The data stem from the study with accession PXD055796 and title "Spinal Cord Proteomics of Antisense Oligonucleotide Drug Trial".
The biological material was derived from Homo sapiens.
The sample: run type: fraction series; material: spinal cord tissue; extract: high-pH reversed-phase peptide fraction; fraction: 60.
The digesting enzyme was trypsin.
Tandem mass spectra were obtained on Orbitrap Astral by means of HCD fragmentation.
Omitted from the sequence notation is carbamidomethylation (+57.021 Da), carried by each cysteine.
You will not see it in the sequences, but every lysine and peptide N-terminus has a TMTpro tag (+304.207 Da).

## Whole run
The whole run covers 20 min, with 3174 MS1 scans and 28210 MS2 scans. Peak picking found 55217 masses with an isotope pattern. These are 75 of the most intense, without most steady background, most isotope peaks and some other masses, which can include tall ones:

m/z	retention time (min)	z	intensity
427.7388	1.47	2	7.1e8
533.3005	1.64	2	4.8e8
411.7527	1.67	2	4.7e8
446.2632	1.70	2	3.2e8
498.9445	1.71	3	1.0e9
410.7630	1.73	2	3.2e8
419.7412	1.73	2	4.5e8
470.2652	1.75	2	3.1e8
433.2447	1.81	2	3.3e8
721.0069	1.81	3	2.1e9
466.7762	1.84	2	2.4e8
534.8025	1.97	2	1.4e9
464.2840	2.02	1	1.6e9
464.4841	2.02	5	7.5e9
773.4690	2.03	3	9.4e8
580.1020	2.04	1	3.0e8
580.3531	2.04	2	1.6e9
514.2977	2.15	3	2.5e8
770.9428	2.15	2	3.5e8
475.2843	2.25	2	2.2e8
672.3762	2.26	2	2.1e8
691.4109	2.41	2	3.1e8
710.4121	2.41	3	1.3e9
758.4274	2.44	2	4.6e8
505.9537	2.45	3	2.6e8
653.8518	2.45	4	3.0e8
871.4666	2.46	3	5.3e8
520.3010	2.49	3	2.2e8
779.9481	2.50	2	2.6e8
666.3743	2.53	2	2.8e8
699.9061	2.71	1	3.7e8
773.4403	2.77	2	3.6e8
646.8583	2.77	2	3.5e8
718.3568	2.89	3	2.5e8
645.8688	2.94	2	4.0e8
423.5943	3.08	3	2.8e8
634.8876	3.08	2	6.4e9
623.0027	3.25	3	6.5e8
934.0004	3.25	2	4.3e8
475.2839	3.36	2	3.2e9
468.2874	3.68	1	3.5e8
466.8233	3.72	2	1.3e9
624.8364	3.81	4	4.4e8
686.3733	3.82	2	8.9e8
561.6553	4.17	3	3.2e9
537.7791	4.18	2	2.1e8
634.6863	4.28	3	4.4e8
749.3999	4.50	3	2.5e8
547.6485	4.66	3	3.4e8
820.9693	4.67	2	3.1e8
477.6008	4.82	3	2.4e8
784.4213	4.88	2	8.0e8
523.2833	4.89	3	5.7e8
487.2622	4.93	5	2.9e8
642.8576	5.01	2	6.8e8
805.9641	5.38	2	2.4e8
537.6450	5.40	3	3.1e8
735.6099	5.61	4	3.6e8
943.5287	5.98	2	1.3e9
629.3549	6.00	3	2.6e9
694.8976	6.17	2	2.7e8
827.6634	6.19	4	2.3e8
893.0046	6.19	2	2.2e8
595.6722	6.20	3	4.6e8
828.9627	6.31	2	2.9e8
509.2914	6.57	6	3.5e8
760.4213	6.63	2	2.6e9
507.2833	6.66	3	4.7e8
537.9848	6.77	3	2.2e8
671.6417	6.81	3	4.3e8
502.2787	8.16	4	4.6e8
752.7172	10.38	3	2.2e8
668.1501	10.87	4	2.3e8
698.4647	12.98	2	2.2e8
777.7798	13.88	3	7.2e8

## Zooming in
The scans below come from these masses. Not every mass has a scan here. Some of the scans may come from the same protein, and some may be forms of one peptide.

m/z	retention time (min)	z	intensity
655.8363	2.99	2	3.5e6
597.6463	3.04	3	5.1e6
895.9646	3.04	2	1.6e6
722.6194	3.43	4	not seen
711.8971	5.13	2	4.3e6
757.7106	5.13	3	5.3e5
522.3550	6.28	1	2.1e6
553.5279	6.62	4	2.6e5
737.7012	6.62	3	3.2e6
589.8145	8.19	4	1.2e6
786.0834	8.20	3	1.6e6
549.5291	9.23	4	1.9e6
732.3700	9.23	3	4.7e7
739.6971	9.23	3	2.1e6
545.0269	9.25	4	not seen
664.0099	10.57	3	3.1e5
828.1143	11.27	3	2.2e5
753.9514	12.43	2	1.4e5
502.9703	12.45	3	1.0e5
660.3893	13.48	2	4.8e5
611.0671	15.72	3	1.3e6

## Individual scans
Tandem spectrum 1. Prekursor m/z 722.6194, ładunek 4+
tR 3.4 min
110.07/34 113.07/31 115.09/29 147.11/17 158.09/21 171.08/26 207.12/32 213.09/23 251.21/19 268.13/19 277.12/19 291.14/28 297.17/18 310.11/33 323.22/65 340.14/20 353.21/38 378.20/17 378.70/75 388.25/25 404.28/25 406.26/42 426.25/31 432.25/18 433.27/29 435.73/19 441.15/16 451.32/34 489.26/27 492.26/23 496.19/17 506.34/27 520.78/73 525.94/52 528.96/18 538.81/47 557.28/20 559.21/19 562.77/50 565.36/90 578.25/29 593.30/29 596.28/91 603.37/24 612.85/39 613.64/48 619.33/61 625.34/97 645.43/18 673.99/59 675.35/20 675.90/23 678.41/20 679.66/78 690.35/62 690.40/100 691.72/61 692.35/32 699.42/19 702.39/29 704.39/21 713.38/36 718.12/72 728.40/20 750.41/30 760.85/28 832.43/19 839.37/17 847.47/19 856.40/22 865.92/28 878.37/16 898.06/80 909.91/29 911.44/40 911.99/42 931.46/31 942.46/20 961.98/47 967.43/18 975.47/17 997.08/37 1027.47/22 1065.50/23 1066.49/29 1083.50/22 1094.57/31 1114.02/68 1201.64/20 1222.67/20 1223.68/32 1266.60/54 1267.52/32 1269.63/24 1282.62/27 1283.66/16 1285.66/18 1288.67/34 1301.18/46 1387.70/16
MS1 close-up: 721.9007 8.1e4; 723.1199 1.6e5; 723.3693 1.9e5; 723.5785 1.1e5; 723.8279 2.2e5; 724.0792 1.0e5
Assignment: QEGHNLGLLHGDMDQ(+0.98)SERNK, probability 45% / QEGHNLGLLHGDMDQSERNK picked at isotope +1, probability 35% / QEGHNLGLLHGDMDQSERN(+0.98)K, probability 10%
Protein: ATP-dependent RNA helicase DDX42 (DDX42, Q86XP3)
Labelled peaks (first sequence): 110.07 = immonium H | 310.11 = internal HGD | 378.70 = b4^2+ | 433.27 = b1 | 435.73 = b5^2+ | 441.15 = internal HGDM | 451.32 = y1 | 492.26 = b6^2+ | 520.78 = b7^2+ | 525.94 = b12^3+ | 565.36 = y2 | 619.33 = b3 | 625.34 = b9-NH3^2+ | 702.39 = b10^2+ | 718.12 = precursor-H2O^4+ | 911.44 = b14^2+

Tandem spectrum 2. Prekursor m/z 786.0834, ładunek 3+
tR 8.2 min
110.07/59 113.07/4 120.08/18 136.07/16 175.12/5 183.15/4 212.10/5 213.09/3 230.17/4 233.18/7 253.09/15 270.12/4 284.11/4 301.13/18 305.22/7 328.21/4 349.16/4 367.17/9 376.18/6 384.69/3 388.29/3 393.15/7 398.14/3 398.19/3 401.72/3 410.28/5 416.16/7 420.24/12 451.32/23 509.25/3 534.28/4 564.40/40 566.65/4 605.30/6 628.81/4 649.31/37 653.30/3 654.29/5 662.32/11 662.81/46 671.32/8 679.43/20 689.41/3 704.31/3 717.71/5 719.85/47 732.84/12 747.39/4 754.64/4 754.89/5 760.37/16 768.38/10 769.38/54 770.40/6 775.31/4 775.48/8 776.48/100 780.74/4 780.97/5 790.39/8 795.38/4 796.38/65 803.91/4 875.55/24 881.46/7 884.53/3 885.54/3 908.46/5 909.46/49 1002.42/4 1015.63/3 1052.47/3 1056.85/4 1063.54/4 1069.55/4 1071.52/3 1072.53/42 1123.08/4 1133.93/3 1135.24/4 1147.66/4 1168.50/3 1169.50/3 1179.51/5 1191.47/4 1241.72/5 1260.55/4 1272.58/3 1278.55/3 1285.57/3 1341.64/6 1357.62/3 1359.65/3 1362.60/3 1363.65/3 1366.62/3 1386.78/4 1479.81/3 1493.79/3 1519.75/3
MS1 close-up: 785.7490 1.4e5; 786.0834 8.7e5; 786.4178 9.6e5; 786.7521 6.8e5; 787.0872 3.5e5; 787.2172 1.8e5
Assignment: DNDFIYHDRVPDLK picked at isotope +1, probability 90%
Protein: Programmed cell death 6-interacting protein (PDCD6IP, Q8WUM4)
Labelled peaks: 110.07 = immonium H | 120.08 = immonium F | 136.07 = immonium Y | 213.09 = internal PD | 253.09 = internal HD | 301.13 = internal YH | 416.16 = internal YHD | 420.24 = b1 | 451.32 = y1 | 534.28 = b2 | 564.40 = y2 | 605.30 = b7^2+ | 649.31 = b3 | 654.29 = b8-NH3^2+ | 662.81 = b8^2+ | 679.43 = y3 | 768.38 = a4 | 769.38 = a4 iso1 | 776.48 = y4 | 790.39 = b10^2+ | 796.38 = b4 | 875.55 = y5 | 881.46 = a5 | 909.46 = b5 | 1072.53 = b6

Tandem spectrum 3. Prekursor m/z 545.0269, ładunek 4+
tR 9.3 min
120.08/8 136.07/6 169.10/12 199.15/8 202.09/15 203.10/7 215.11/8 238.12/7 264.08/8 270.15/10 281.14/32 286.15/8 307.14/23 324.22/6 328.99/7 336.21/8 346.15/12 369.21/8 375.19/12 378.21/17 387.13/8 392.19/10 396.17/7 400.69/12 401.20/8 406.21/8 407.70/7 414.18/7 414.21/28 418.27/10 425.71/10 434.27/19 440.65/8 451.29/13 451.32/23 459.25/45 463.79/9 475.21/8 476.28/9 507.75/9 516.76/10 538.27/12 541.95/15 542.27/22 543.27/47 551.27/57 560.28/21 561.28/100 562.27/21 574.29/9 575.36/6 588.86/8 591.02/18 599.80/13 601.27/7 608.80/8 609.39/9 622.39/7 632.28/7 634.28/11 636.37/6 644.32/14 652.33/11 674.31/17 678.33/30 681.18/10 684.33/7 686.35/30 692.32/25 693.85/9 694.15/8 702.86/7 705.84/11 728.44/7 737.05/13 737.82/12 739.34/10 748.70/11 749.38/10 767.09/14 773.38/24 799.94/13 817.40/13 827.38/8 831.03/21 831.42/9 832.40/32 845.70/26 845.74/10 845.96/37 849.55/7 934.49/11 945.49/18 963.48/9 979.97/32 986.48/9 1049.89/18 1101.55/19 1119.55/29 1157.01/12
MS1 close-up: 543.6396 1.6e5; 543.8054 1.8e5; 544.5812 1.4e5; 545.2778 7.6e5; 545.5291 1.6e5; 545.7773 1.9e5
Assignment: EEDATLS(-18.01)SPAVVMPTMGR, probability 20% / EEDATLSS(-18.01)PAVVMPTMGR, probability 10% / none of these, probability 70%
Protein: Methylmalonate-semialdehyde/malonate-semialdehyde dehydrogenase [acylating], mitochondrial (ALDH6A1, Q02252), if the peptide is right
Labelled peaks (first sequence): 215.11 = y2-NH3 | 270.15 = internal LS(-18.01)S | 281.14 = y5^2+ | 346.15 = y3-NH3 | 434.27 = b1 | 543.27 = y5-H2O | 561.28 = y5 | 674.31 = y6-H2O | 678.33 = b3 | 692.32 = y6 | 749.38 = b4 | 773.38 = y7-H2O | 832.40 = b5-H2O | 945.49 = b6-H2O | 963.48 = b6 | 1101.55 = b8-H2O | 1119.55 = b8

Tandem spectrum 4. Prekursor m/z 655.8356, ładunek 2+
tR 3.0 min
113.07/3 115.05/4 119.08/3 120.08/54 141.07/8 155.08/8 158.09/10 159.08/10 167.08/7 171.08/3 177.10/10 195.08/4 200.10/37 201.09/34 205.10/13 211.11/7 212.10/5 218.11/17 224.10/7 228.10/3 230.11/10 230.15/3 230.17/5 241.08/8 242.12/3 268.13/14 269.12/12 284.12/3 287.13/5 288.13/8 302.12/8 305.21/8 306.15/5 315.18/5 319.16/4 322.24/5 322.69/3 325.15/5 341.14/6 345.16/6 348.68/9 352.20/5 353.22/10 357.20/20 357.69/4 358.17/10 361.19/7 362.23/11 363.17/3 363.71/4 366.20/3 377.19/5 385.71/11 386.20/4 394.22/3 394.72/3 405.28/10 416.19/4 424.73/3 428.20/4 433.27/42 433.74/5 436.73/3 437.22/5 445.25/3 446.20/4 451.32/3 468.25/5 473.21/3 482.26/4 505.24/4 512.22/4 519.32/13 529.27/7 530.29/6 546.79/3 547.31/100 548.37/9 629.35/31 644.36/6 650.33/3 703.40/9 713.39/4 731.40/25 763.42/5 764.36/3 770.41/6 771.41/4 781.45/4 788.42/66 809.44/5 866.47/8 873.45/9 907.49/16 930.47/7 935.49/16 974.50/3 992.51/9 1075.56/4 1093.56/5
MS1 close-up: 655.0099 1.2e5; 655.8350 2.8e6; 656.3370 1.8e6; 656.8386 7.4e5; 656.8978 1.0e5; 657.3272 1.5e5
Assignment: QNPSGFGTQA, probability 99%
Protein: UDP-glucose 4-epimerase (GALE, Q14376)
Labelled peaks: 120.08 = immonium F | 141.07 = internal GT-H2O | 159.08 = internal GT | 177.10 = internal GF-CO | 200.10 = y2-H2O | 201.09 = y2-NH3 | 205.10 = internal GF | 212.10 = internal NP | 218.11 = y2 | 224.10 = internal PSG-H2O | 230.11 = internal TQ | 242.12 = internal PSG | 269.12 = internal GTQ-H2O | 287.13 = internal GTQ | 305.21 = tag ion | 319.16 = y3 | 358.17 = y4-H2O | 405.28 = a1 | 433.27 = b1 | 446.20 = internal PSGFG | 505.24 = y5-H2O | 519.32 = a2 | 530.29 = b2-NH3 | 547.31 = b2 | 644.36 = b3 | 703.40 = a4 | 713.39 = b4-H2O | 731.40 = b4 | 764.36 = y8 | 770.41 = b5-H2O | 771.41 = b5-NH3 | 788.42 = b5 | 907.49 = a6 | 935.49 = b6 | 974.50 = b7-H2O | 992.51 = b7 | 1075.56 = b8-H2O | 1093.56 = b8

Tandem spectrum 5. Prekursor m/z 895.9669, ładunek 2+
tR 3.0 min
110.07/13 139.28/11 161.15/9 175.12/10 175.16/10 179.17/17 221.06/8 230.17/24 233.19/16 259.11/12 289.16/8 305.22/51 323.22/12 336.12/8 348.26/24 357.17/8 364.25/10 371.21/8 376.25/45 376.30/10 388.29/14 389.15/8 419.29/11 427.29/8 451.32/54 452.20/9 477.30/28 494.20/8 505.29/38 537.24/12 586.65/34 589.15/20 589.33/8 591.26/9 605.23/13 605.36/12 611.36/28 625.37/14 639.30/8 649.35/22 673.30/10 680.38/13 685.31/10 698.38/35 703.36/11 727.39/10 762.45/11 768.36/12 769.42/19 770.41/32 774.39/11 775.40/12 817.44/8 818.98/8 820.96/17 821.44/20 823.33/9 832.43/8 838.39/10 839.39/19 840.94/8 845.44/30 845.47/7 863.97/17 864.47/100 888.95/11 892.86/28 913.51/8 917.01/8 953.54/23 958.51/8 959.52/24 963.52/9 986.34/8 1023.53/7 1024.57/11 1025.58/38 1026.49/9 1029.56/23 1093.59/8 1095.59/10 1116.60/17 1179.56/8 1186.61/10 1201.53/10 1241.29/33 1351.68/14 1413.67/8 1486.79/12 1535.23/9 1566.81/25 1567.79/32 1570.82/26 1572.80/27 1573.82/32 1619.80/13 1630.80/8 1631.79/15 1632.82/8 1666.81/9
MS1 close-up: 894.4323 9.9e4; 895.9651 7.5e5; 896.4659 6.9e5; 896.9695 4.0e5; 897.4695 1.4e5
Assignment: AEM(+15.99)DAAIASCK, probability 99%
Protein: Methylmalonate-semialdehyde/malonate-semialdehyde dehydrogenase [acylating], mitochondrial (ALDH6A1, Q02252)
Labelled peaks: 305.22 = tag ion | 348.26 = a1 | 376.25 = b1 | 451.32 = y1 | 477.30 = a2 | 505.29 = b2 | 611.36 = y2 | 680.38 = y3-H2O | 698.38 = y3 | 703.36 = b4-CH4SO | 769.42 = y4 | 774.39 = b5-CH4SO | 838.39 = b5 | 863.97 = precursor-CH4SO^2+ | 953.54 = y6 | 958.51 = b7-CH4SO | 1024.57 = y7 | 1029.56 = b8-CH4SO | 1351.68 = y10-CH4SO

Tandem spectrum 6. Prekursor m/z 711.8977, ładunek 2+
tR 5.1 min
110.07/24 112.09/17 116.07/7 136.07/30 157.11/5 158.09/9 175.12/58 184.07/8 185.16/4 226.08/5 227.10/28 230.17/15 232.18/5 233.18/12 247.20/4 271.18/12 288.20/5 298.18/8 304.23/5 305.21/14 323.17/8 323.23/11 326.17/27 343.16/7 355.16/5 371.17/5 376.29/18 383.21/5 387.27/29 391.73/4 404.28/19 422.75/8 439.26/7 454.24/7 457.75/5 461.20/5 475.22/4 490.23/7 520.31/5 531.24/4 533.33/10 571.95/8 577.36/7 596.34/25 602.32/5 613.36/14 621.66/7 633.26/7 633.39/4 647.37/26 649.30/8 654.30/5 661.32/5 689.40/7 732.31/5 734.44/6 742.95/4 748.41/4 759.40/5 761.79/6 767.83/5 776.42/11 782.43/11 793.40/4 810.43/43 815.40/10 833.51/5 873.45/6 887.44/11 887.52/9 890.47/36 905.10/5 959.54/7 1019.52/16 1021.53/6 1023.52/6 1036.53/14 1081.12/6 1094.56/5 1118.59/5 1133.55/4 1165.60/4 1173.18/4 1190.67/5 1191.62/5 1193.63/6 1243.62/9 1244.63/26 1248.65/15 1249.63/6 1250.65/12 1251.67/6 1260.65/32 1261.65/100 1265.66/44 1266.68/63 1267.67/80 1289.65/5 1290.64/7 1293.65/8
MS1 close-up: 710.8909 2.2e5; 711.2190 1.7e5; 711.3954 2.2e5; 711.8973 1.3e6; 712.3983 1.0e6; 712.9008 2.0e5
Assignment: VENYPEVIR, probability 99%
Protein: Exportin-7 (XPO7, Q9UIA9)
Labelled peaks: 112.09 = immonium R-NH3 | 136.07 = immonium Y | 157.11 = y1-H2O | 158.09 = y1-NH3 | 175.12 = y1 | 271.18 = y2-NH3 | 288.20 = y2 | 298.18 = y5-H2O^2+ | 305.21 = tag ion | 326.17 = internal PEV | 376.29 = a1 | 387.27 = y3 | 404.28 = b1 | 439.26 = internal PEVI | 533.33 = b2 | 596.34 = y5-NH3 | 613.36 = y5 | 647.37 = b3 | 759.40 = y6-NH3 | 776.42 = y6 | 793.40 = b4-NH3 | 810.43 = b4 | 873.45 = y7-NH3 | 890.47 = y7 | 1019.52 = y8 | 1036.53 = b6

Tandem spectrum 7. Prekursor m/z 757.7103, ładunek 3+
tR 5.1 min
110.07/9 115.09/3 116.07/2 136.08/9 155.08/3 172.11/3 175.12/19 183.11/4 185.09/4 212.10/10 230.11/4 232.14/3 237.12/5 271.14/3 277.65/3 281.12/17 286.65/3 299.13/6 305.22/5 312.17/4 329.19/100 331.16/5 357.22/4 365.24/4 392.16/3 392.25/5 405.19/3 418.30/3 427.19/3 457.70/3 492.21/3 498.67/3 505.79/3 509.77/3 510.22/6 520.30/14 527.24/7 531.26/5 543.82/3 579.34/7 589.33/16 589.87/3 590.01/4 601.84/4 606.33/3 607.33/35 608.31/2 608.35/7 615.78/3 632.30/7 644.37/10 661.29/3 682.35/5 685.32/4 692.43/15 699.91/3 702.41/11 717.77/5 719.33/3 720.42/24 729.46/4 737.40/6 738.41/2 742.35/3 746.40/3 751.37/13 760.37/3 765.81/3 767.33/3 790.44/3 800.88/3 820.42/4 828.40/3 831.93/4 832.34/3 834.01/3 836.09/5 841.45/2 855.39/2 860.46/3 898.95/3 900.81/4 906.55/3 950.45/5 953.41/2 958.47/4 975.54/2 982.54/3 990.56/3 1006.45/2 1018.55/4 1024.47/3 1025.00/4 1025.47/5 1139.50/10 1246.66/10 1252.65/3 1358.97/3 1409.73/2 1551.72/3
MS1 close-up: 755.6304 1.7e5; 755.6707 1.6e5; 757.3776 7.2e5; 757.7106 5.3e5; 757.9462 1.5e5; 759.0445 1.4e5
Assignment: SQSLPNSLDYTQTSDPGR picked at isotope +1, probability 99%
Protein: Regulator of microtubule dynamics protein 3 (RMDN3, Q96TC7)
Labelled peaks: 136.08 = immonium Y | 175.12 = y1 | 212.10 = internal PN | 230.11 = internal TQ | 232.14 = y2 | 281.12 = internal PNS-H2O | 299.13 = internal PNS | 305.22 = tag ion | 312.17 = y3-NH3 | 329.19 = y3 | 331.16 = internal TQT | 392.25 = b1 | 427.19 = y4-NH3 | 520.30 = b2 | 527.24 = internal PNSLD | 531.26 = y5 | 579.34 = a3 | 589.33 = b3-H2O | 607.33 = b3 | 632.30 = y6 | 692.43 = a4 | 702.41 = b4-H2O | 720.42 = b4 | 742.35 = y7-H2O | 751.37 = precursor-H2O^3+ | 760.37 = y7 | 990.56 = a7 | 1006.45 = y9-H2O | 1018.55 = b7 | 1024.47 = y9 | 1025.47 = y9 iso1 | 1139.50 = y10 | 1246.66 = b9 | 1409.73 = b10

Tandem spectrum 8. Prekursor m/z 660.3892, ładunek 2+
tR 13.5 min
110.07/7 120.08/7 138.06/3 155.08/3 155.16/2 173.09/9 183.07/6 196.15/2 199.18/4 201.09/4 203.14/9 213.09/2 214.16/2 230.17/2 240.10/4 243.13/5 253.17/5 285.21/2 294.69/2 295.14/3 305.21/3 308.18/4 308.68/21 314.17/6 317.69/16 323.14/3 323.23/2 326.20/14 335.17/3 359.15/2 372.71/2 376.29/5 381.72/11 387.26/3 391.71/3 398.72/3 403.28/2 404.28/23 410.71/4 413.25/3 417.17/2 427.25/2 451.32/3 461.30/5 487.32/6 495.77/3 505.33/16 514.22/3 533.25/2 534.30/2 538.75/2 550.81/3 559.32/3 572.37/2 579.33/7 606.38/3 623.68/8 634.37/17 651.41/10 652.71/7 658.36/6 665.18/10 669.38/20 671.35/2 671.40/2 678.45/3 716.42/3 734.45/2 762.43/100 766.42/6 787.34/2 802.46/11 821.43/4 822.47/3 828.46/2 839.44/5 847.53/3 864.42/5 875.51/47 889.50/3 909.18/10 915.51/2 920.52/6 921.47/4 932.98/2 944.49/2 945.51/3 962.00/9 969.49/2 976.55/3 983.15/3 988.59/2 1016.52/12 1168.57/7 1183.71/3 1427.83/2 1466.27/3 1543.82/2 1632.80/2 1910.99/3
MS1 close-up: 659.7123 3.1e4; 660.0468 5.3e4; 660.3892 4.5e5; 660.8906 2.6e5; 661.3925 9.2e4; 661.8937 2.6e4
Assignment: VTEQLIEAI, probability 99%
Protein: Calcium/calmodulin-dependent protein kinase type II subunit alpha (CAMK2A, Q9UQM7) (or a close relative)
Labelled peaks: 203.14 = y2 | 305.21 = tag ion | 314.17 = y3-H2O | 359.15 = internal TEQ | 376.29 = a1 | 404.28 = b1 | 427.25 = y4-H2O | 487.32 = b2-H2O | 505.33 = b2 | 606.38 = a3 | 634.37 = b3 | 669.38 = y6-NH3 | 762.43 = b4 | 875.51 = b5 | 988.59 = b6

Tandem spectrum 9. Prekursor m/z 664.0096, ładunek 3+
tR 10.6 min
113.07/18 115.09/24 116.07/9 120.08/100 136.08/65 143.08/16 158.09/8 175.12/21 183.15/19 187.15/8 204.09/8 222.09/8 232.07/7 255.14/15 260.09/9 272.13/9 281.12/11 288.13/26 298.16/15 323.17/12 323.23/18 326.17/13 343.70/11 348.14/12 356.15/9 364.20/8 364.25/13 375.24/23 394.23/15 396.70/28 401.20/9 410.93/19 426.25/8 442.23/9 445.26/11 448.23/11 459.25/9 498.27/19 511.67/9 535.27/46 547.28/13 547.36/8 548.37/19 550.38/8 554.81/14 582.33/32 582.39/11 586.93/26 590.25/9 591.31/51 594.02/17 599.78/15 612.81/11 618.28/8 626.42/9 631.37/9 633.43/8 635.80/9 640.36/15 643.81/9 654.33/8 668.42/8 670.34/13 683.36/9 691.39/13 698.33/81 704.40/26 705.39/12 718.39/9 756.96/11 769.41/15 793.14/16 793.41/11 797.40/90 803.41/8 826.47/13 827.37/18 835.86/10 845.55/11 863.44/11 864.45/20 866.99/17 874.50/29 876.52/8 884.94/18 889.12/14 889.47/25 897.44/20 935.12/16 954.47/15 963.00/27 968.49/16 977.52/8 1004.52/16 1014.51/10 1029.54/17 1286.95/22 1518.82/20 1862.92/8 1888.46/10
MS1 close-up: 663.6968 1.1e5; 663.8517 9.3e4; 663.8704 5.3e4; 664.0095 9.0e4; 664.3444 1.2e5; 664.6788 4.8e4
Assignment: DDYVFRN(+0.98)AITDVTR, probability 90%
Protein: Exportin-7 (XPO7, Q9UIA9)
Labelled peaks: 120.08 = immonium F | 136.08 = immonium Y | 158.09 = y1-NH3 | 175.12 = y1 | 343.70 = y6-H2O^2+ | 375.24 = y3 | 401.20 = internal N(+0.98)AIT | 535.27 = b2 | 591.31 = y5 | 599.78 = b7-NH3^2+ | 643.81 = b8^2+ | 670.34 = a3 | 698.33 = b3 | 704.40 = y6 | 797.40 = b4 | 1029.54 = y9-NH3

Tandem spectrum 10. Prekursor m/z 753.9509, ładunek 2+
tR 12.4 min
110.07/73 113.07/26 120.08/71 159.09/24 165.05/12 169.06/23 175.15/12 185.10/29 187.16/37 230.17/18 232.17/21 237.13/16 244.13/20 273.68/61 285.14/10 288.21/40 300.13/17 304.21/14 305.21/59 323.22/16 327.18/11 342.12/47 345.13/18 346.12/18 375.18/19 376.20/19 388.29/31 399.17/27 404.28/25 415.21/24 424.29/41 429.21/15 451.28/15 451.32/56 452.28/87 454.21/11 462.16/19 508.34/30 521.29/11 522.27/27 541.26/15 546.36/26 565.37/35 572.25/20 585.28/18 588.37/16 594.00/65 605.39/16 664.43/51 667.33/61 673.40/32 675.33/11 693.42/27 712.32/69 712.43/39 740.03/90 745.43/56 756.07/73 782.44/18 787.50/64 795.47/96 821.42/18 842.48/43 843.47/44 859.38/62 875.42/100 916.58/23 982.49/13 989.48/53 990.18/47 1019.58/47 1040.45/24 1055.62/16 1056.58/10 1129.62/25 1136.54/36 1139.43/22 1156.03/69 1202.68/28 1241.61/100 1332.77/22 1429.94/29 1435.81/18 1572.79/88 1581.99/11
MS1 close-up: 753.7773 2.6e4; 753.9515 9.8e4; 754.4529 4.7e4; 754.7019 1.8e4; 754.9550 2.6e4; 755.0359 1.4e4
Assignment: FFLMVNK, probability 95%
Protein: AP-4 complex subunit sigma-1 (AP4S1, Q9Y587)
Labelled peaks: 120.08 = immonium F | 305.21 = tag ion | 424.29 = a1 | 451.32 = y1 | 452.28 = b1 | 565.37 = y2 | 664.43 = y3 | 712.43 = b3 | 745.43 = precursor-NH3^2+ | 795.47 = y4 | 843.47 = b4 | 1055.62 = y6 | 1056.58 = b6

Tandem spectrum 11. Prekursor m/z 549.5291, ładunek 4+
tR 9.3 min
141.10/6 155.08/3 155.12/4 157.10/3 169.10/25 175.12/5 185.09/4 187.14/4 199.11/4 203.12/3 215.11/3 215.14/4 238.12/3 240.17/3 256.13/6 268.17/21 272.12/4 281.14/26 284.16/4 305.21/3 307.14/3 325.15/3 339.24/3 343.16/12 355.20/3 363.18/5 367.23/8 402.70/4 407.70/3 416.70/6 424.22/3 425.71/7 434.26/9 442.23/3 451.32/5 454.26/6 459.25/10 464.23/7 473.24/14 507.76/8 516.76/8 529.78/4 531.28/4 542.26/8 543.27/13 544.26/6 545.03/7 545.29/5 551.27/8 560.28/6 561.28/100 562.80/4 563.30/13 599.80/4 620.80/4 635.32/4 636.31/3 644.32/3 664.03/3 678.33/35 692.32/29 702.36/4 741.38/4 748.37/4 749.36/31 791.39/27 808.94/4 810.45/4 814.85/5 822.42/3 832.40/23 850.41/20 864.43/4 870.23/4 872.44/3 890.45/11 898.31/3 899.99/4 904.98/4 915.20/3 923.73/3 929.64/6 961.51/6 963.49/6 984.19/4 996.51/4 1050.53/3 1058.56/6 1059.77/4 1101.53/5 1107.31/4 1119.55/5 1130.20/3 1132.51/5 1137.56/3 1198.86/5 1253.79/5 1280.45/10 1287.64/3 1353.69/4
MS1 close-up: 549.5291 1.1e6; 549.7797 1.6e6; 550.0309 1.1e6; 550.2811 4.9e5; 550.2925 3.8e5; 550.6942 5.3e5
Assignment: EEDATLSSPAVVMPTMGR, probability 99%
Protein: Methylmalonate-semialdehyde/malonate-semialdehyde dehydrogenase [acylating], mitochondrial (ALDH6A1, Q02252)
Labelled peaks: 141.10 = internal PA-CO | 157.10 = internal SP-CO | 169.10 = internal PA | 175.12 = y1 | 185.09 = internal SP | 187.14 = internal TL-CO | 199.11 = internal PT | 215.11 = y2-NH3 | 215.14 = internal TL | 238.12 = internal SPA-H2O | 256.13 = internal SPA | 268.17 = internal PAV | 272.12 = internal SSP | 281.14 = y5^2+ | 305.21 = tag ion | 343.16 = internal SSPA | 355.20 = internal SPAV | 363.18 = y3 | 367.23 = internal PAVV | 434.26 = b1 | 464.23 = y4 | 529.78 = y10^2+ | 543.27 = y5-H2O | 544.26 = y5-NH3 | 545.03 = precursor-H2O^4+ | 545.29 = b2-H2O | 561.28 = y5 | 563.30 = b2 | 678.33 = b3 | 692.32 = y6 | 749.36 = b4 | 791.39 = y7 | 822.42 = a5 | 832.40 = b5-H2O | 850.41 = b5 | 872.44 = y8-H2O | 890.45 = y8 | 961.51 = y9 | 963.49 = b6 | 1050.53 = b7 | 1058.56 = y10 | 1119.55 = b8-H2O | 1137.56 = b8 | 1287.64 = b10-H2O

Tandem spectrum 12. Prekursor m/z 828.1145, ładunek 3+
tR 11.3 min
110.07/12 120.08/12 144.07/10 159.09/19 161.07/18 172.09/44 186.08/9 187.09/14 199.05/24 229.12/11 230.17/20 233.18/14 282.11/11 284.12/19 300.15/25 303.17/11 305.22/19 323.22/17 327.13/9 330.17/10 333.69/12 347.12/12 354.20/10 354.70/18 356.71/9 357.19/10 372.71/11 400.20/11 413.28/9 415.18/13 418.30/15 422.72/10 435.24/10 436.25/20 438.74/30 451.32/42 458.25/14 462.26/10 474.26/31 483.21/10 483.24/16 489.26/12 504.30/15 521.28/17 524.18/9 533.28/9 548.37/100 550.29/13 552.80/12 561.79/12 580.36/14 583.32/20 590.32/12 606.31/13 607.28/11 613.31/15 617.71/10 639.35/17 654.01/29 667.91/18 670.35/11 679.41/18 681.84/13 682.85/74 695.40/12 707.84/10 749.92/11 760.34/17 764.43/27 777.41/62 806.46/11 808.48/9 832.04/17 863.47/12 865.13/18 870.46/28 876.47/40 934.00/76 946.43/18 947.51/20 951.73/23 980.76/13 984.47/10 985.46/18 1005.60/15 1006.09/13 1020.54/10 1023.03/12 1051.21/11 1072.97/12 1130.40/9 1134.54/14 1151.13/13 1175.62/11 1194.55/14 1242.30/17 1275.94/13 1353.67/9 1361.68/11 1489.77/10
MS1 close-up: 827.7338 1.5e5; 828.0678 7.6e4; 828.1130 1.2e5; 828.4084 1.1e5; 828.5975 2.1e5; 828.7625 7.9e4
Assignment: ESQQVALDGELLDTMPK, probability 99%
Protein: Ectopic P granules protein 5 homolog (EPG5, Q9HCE0)
Labelled peaks: 305.22 = tag ion | 451.32 = y1 | 521.28 = b2 | 548.37 = y2 | 679.41 = y3 | 777.41 = b4 | 876.47 = b5 | 947.51 = b6 | 1175.62 = b8 | 1361.68 = b10

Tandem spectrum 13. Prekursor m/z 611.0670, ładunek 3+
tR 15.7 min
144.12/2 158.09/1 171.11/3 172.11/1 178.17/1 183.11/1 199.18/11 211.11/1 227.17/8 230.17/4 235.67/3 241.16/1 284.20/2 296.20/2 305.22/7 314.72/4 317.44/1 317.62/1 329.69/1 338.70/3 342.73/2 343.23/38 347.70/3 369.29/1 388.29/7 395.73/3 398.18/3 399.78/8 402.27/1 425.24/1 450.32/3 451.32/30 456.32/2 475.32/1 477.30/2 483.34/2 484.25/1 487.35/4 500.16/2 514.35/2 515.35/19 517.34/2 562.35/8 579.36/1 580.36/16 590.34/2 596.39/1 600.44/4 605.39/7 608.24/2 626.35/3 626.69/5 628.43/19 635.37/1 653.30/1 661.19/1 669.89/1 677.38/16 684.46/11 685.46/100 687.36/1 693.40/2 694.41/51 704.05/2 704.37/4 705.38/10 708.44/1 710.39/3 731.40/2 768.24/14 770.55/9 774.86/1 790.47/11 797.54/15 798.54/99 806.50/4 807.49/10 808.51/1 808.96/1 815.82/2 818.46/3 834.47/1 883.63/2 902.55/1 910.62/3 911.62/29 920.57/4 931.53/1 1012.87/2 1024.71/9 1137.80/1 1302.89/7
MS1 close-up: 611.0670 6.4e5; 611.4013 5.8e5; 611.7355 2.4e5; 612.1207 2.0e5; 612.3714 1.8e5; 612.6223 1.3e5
Assignment: PLLGLILLNEK, probability 99%
Protein: Exportin-7 (XPO7, Q9UIA9) (or a close relative)
Labelled peaks: 171.11 = internal LG | 199.18 = internal LL-CO | 227.17 = internal LL | 284.20 = internal LLG | 305.22 = tag ion | 338.70 = y3-H2O^2+ | 347.70 = y3^2+ | 395.73 = y4-NH3^2+ | 402.27 = b1 | 451.32 = y1 | 487.35 = a2 | 515.35 = b2 | 517.34 = y6^2+ | 562.35 = y2-H2O | 580.36 = y2 | 600.44 = a3 | 605.39 = precursor-NH3^3+ | 628.43 = b3 | 677.38 = y3-NH3 | 685.46 = b4 | 694.41 = y3 | 770.55 = a5 | 790.47 = y4-NH3 | 798.54 = b5 | 807.49 = y4 | 883.63 = a6 | 902.55 = y5-H2O | 911.62 = b6 | 920.57 = y5 | 1024.71 = b7 | 1137.80 = b8

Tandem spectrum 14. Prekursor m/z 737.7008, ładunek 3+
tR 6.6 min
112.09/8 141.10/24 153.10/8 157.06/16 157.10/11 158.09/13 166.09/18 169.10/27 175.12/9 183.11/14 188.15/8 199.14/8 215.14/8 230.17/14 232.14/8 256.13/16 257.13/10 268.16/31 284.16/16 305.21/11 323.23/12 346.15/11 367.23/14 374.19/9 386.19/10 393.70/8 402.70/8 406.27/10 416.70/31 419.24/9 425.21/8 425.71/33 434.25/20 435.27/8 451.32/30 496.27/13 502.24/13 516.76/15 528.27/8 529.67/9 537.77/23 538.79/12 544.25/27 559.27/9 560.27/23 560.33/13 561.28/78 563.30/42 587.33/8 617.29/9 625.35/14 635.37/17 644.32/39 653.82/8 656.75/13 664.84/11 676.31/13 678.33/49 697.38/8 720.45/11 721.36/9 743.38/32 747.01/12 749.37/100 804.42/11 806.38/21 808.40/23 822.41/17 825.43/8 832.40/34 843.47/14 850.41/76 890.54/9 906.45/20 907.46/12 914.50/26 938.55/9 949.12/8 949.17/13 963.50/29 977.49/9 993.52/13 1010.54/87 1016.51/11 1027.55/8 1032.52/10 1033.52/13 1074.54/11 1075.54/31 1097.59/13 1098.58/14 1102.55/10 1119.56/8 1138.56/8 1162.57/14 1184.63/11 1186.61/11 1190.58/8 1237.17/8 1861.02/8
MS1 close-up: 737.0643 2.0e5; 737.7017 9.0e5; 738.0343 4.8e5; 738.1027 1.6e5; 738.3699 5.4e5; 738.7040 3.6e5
Compared with scan 11, the neutral mass is about 15.99 Da heavier. The peaks in common include that scan's b1, b2, b3, b4, b5, b6, y1 and y5. Shifted by that mass, divided by the ion's charge: that scan's y8 to 906.45, y9 to 977.49, y10 to 1074.54, y10^2+ to 537.77.
Assignment: EEDATLSSPAVVM(+15.99)PTMGR, probability 99%
Protein: Methylmalonate-semialdehyde/malonate-semialdehyde dehydrogenase [acylating], mitochondrial (ALDH6A1, Q02252)
Labelled peaks: 112.09 = immonium R-NH3 | 158.09 = y1-NH3 | 175.12 = y1 | 232.14 = y2 | 256.13 = internal SPA | 268.16 = internal PAV | 305.21 = tag ion | 346.15 = y3-NH3 | 367.23 = internal PAVV | 434.25 = b1 | 537.77 = y10^2+ | 544.25 = y5-NH3 | 561.28 = y5 | 563.30 = b2 | 644.32 = y6-CH4SO | 678.33 = b3 | 721.36 = a4 | 743.38 = y7-CH4SO | 749.37 = b4 | 822.41 = a5 | 832.40 = b5-H2O | 850.41 = b5 | 906.45 = y8 | 963.50 = b6 | 977.49 = y9 | 1010.54 = y10-CH4SO | 1032.52 = b7-H2O | 1074.54 = y10 | 1119.56 = b8-H2O

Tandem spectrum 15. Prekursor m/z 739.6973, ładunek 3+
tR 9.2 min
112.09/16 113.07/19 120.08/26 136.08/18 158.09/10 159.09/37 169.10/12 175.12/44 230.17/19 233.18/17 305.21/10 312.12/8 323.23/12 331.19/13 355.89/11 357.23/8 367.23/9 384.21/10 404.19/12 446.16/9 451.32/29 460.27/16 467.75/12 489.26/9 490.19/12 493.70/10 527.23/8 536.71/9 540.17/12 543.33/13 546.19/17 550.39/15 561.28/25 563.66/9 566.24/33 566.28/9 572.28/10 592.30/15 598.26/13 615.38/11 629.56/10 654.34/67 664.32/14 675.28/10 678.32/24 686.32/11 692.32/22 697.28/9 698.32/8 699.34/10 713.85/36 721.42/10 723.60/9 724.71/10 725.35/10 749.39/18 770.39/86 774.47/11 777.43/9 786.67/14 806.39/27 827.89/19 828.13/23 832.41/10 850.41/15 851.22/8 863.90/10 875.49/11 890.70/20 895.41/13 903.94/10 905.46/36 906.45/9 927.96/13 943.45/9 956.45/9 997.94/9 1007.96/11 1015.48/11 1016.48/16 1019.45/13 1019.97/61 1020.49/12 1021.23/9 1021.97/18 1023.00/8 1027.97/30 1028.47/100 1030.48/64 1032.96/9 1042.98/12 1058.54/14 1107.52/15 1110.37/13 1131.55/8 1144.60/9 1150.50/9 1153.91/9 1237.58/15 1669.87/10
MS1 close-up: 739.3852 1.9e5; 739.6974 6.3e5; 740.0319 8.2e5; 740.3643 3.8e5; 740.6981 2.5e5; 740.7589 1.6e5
Assignment: unassigned

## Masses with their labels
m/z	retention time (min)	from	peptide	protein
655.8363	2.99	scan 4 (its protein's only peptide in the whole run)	QNPSGFGTQA	GALE (rests on one peptide)
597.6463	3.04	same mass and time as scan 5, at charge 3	AEM(+15.99)DAAIASCK	ALDH6A1
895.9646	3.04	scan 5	AEM(+15.99)DAAIASCK	ALDH6A1
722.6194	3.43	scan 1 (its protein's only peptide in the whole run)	QEGHNLGLLHGDMDQ(+0.98)SERNK (uncertain)	DDX42 (rests on one peptide)
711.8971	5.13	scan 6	VENYPEVIR	XPO7
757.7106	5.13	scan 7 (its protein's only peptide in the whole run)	SQSLPNSLDYTQTSDPGR picked at isotope +1	RMDN3 (rests on one peptide)
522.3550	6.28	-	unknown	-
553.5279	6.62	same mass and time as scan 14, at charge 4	EEDATLSSPAVVM(+15.99)PTMGR	ALDH6A1
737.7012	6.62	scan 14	EEDATLSSPAVVM(+15.99)PTMGR	ALDH6A1
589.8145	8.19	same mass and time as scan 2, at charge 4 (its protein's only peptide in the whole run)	DNDFIYHDRVPDLK picked at isotope +1	PDCD6IP (rests on one peptide)
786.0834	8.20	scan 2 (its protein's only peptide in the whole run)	DNDFIYHDRVPDLK picked at isotope +1	PDCD6IP (rests on one peptide)
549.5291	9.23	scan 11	EEDATLSSPAVVMPTMGR	ALDH6A1
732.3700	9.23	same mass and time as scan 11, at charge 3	EEDATLSSPAVVMPTMGR	ALDH6A1
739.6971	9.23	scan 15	unknown	-
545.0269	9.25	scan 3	EEDATLS(-18.01)SPAVVMPTMGR (only a guess)	ALDH6A1, if the peptide is right
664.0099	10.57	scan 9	DDYVFRN(+0.98)AITDVTR	XPO7
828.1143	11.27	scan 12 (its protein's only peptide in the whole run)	ESQQVALDGELLDTMPK	EPG5 (rests on one peptide)
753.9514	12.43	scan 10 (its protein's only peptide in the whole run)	FFLMVNK	AP4S1 (rests on one peptide)
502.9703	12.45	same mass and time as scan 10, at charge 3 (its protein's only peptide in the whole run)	FFLMVNK	AP4S1 (rests on one peptide)
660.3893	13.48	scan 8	VTEQLIEAI	CAMK2A (or a close relative)
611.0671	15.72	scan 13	PLLGLILLNEK	XPO7 (or a close relative)

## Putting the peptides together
- Scans 5, 11 and 14: 2 peptides of Methylmalonate-semialdehyde/malonate-semialdehyde dehydrogenase [acylating], mitochondrial (ALDH6A1, Q02252). These scans cover residues 77-87 and 518-535 of its 535 residues. Scan 3 may belong here too.
- Scans 6, 9 and 13: 3 peptides of Exportin-7 (XPO7, Q9UIA9). These scans cover residues 126-139, 349-357 and 1004-1014 of its 1087 residues. 1 of the peptides could also come from a close relative.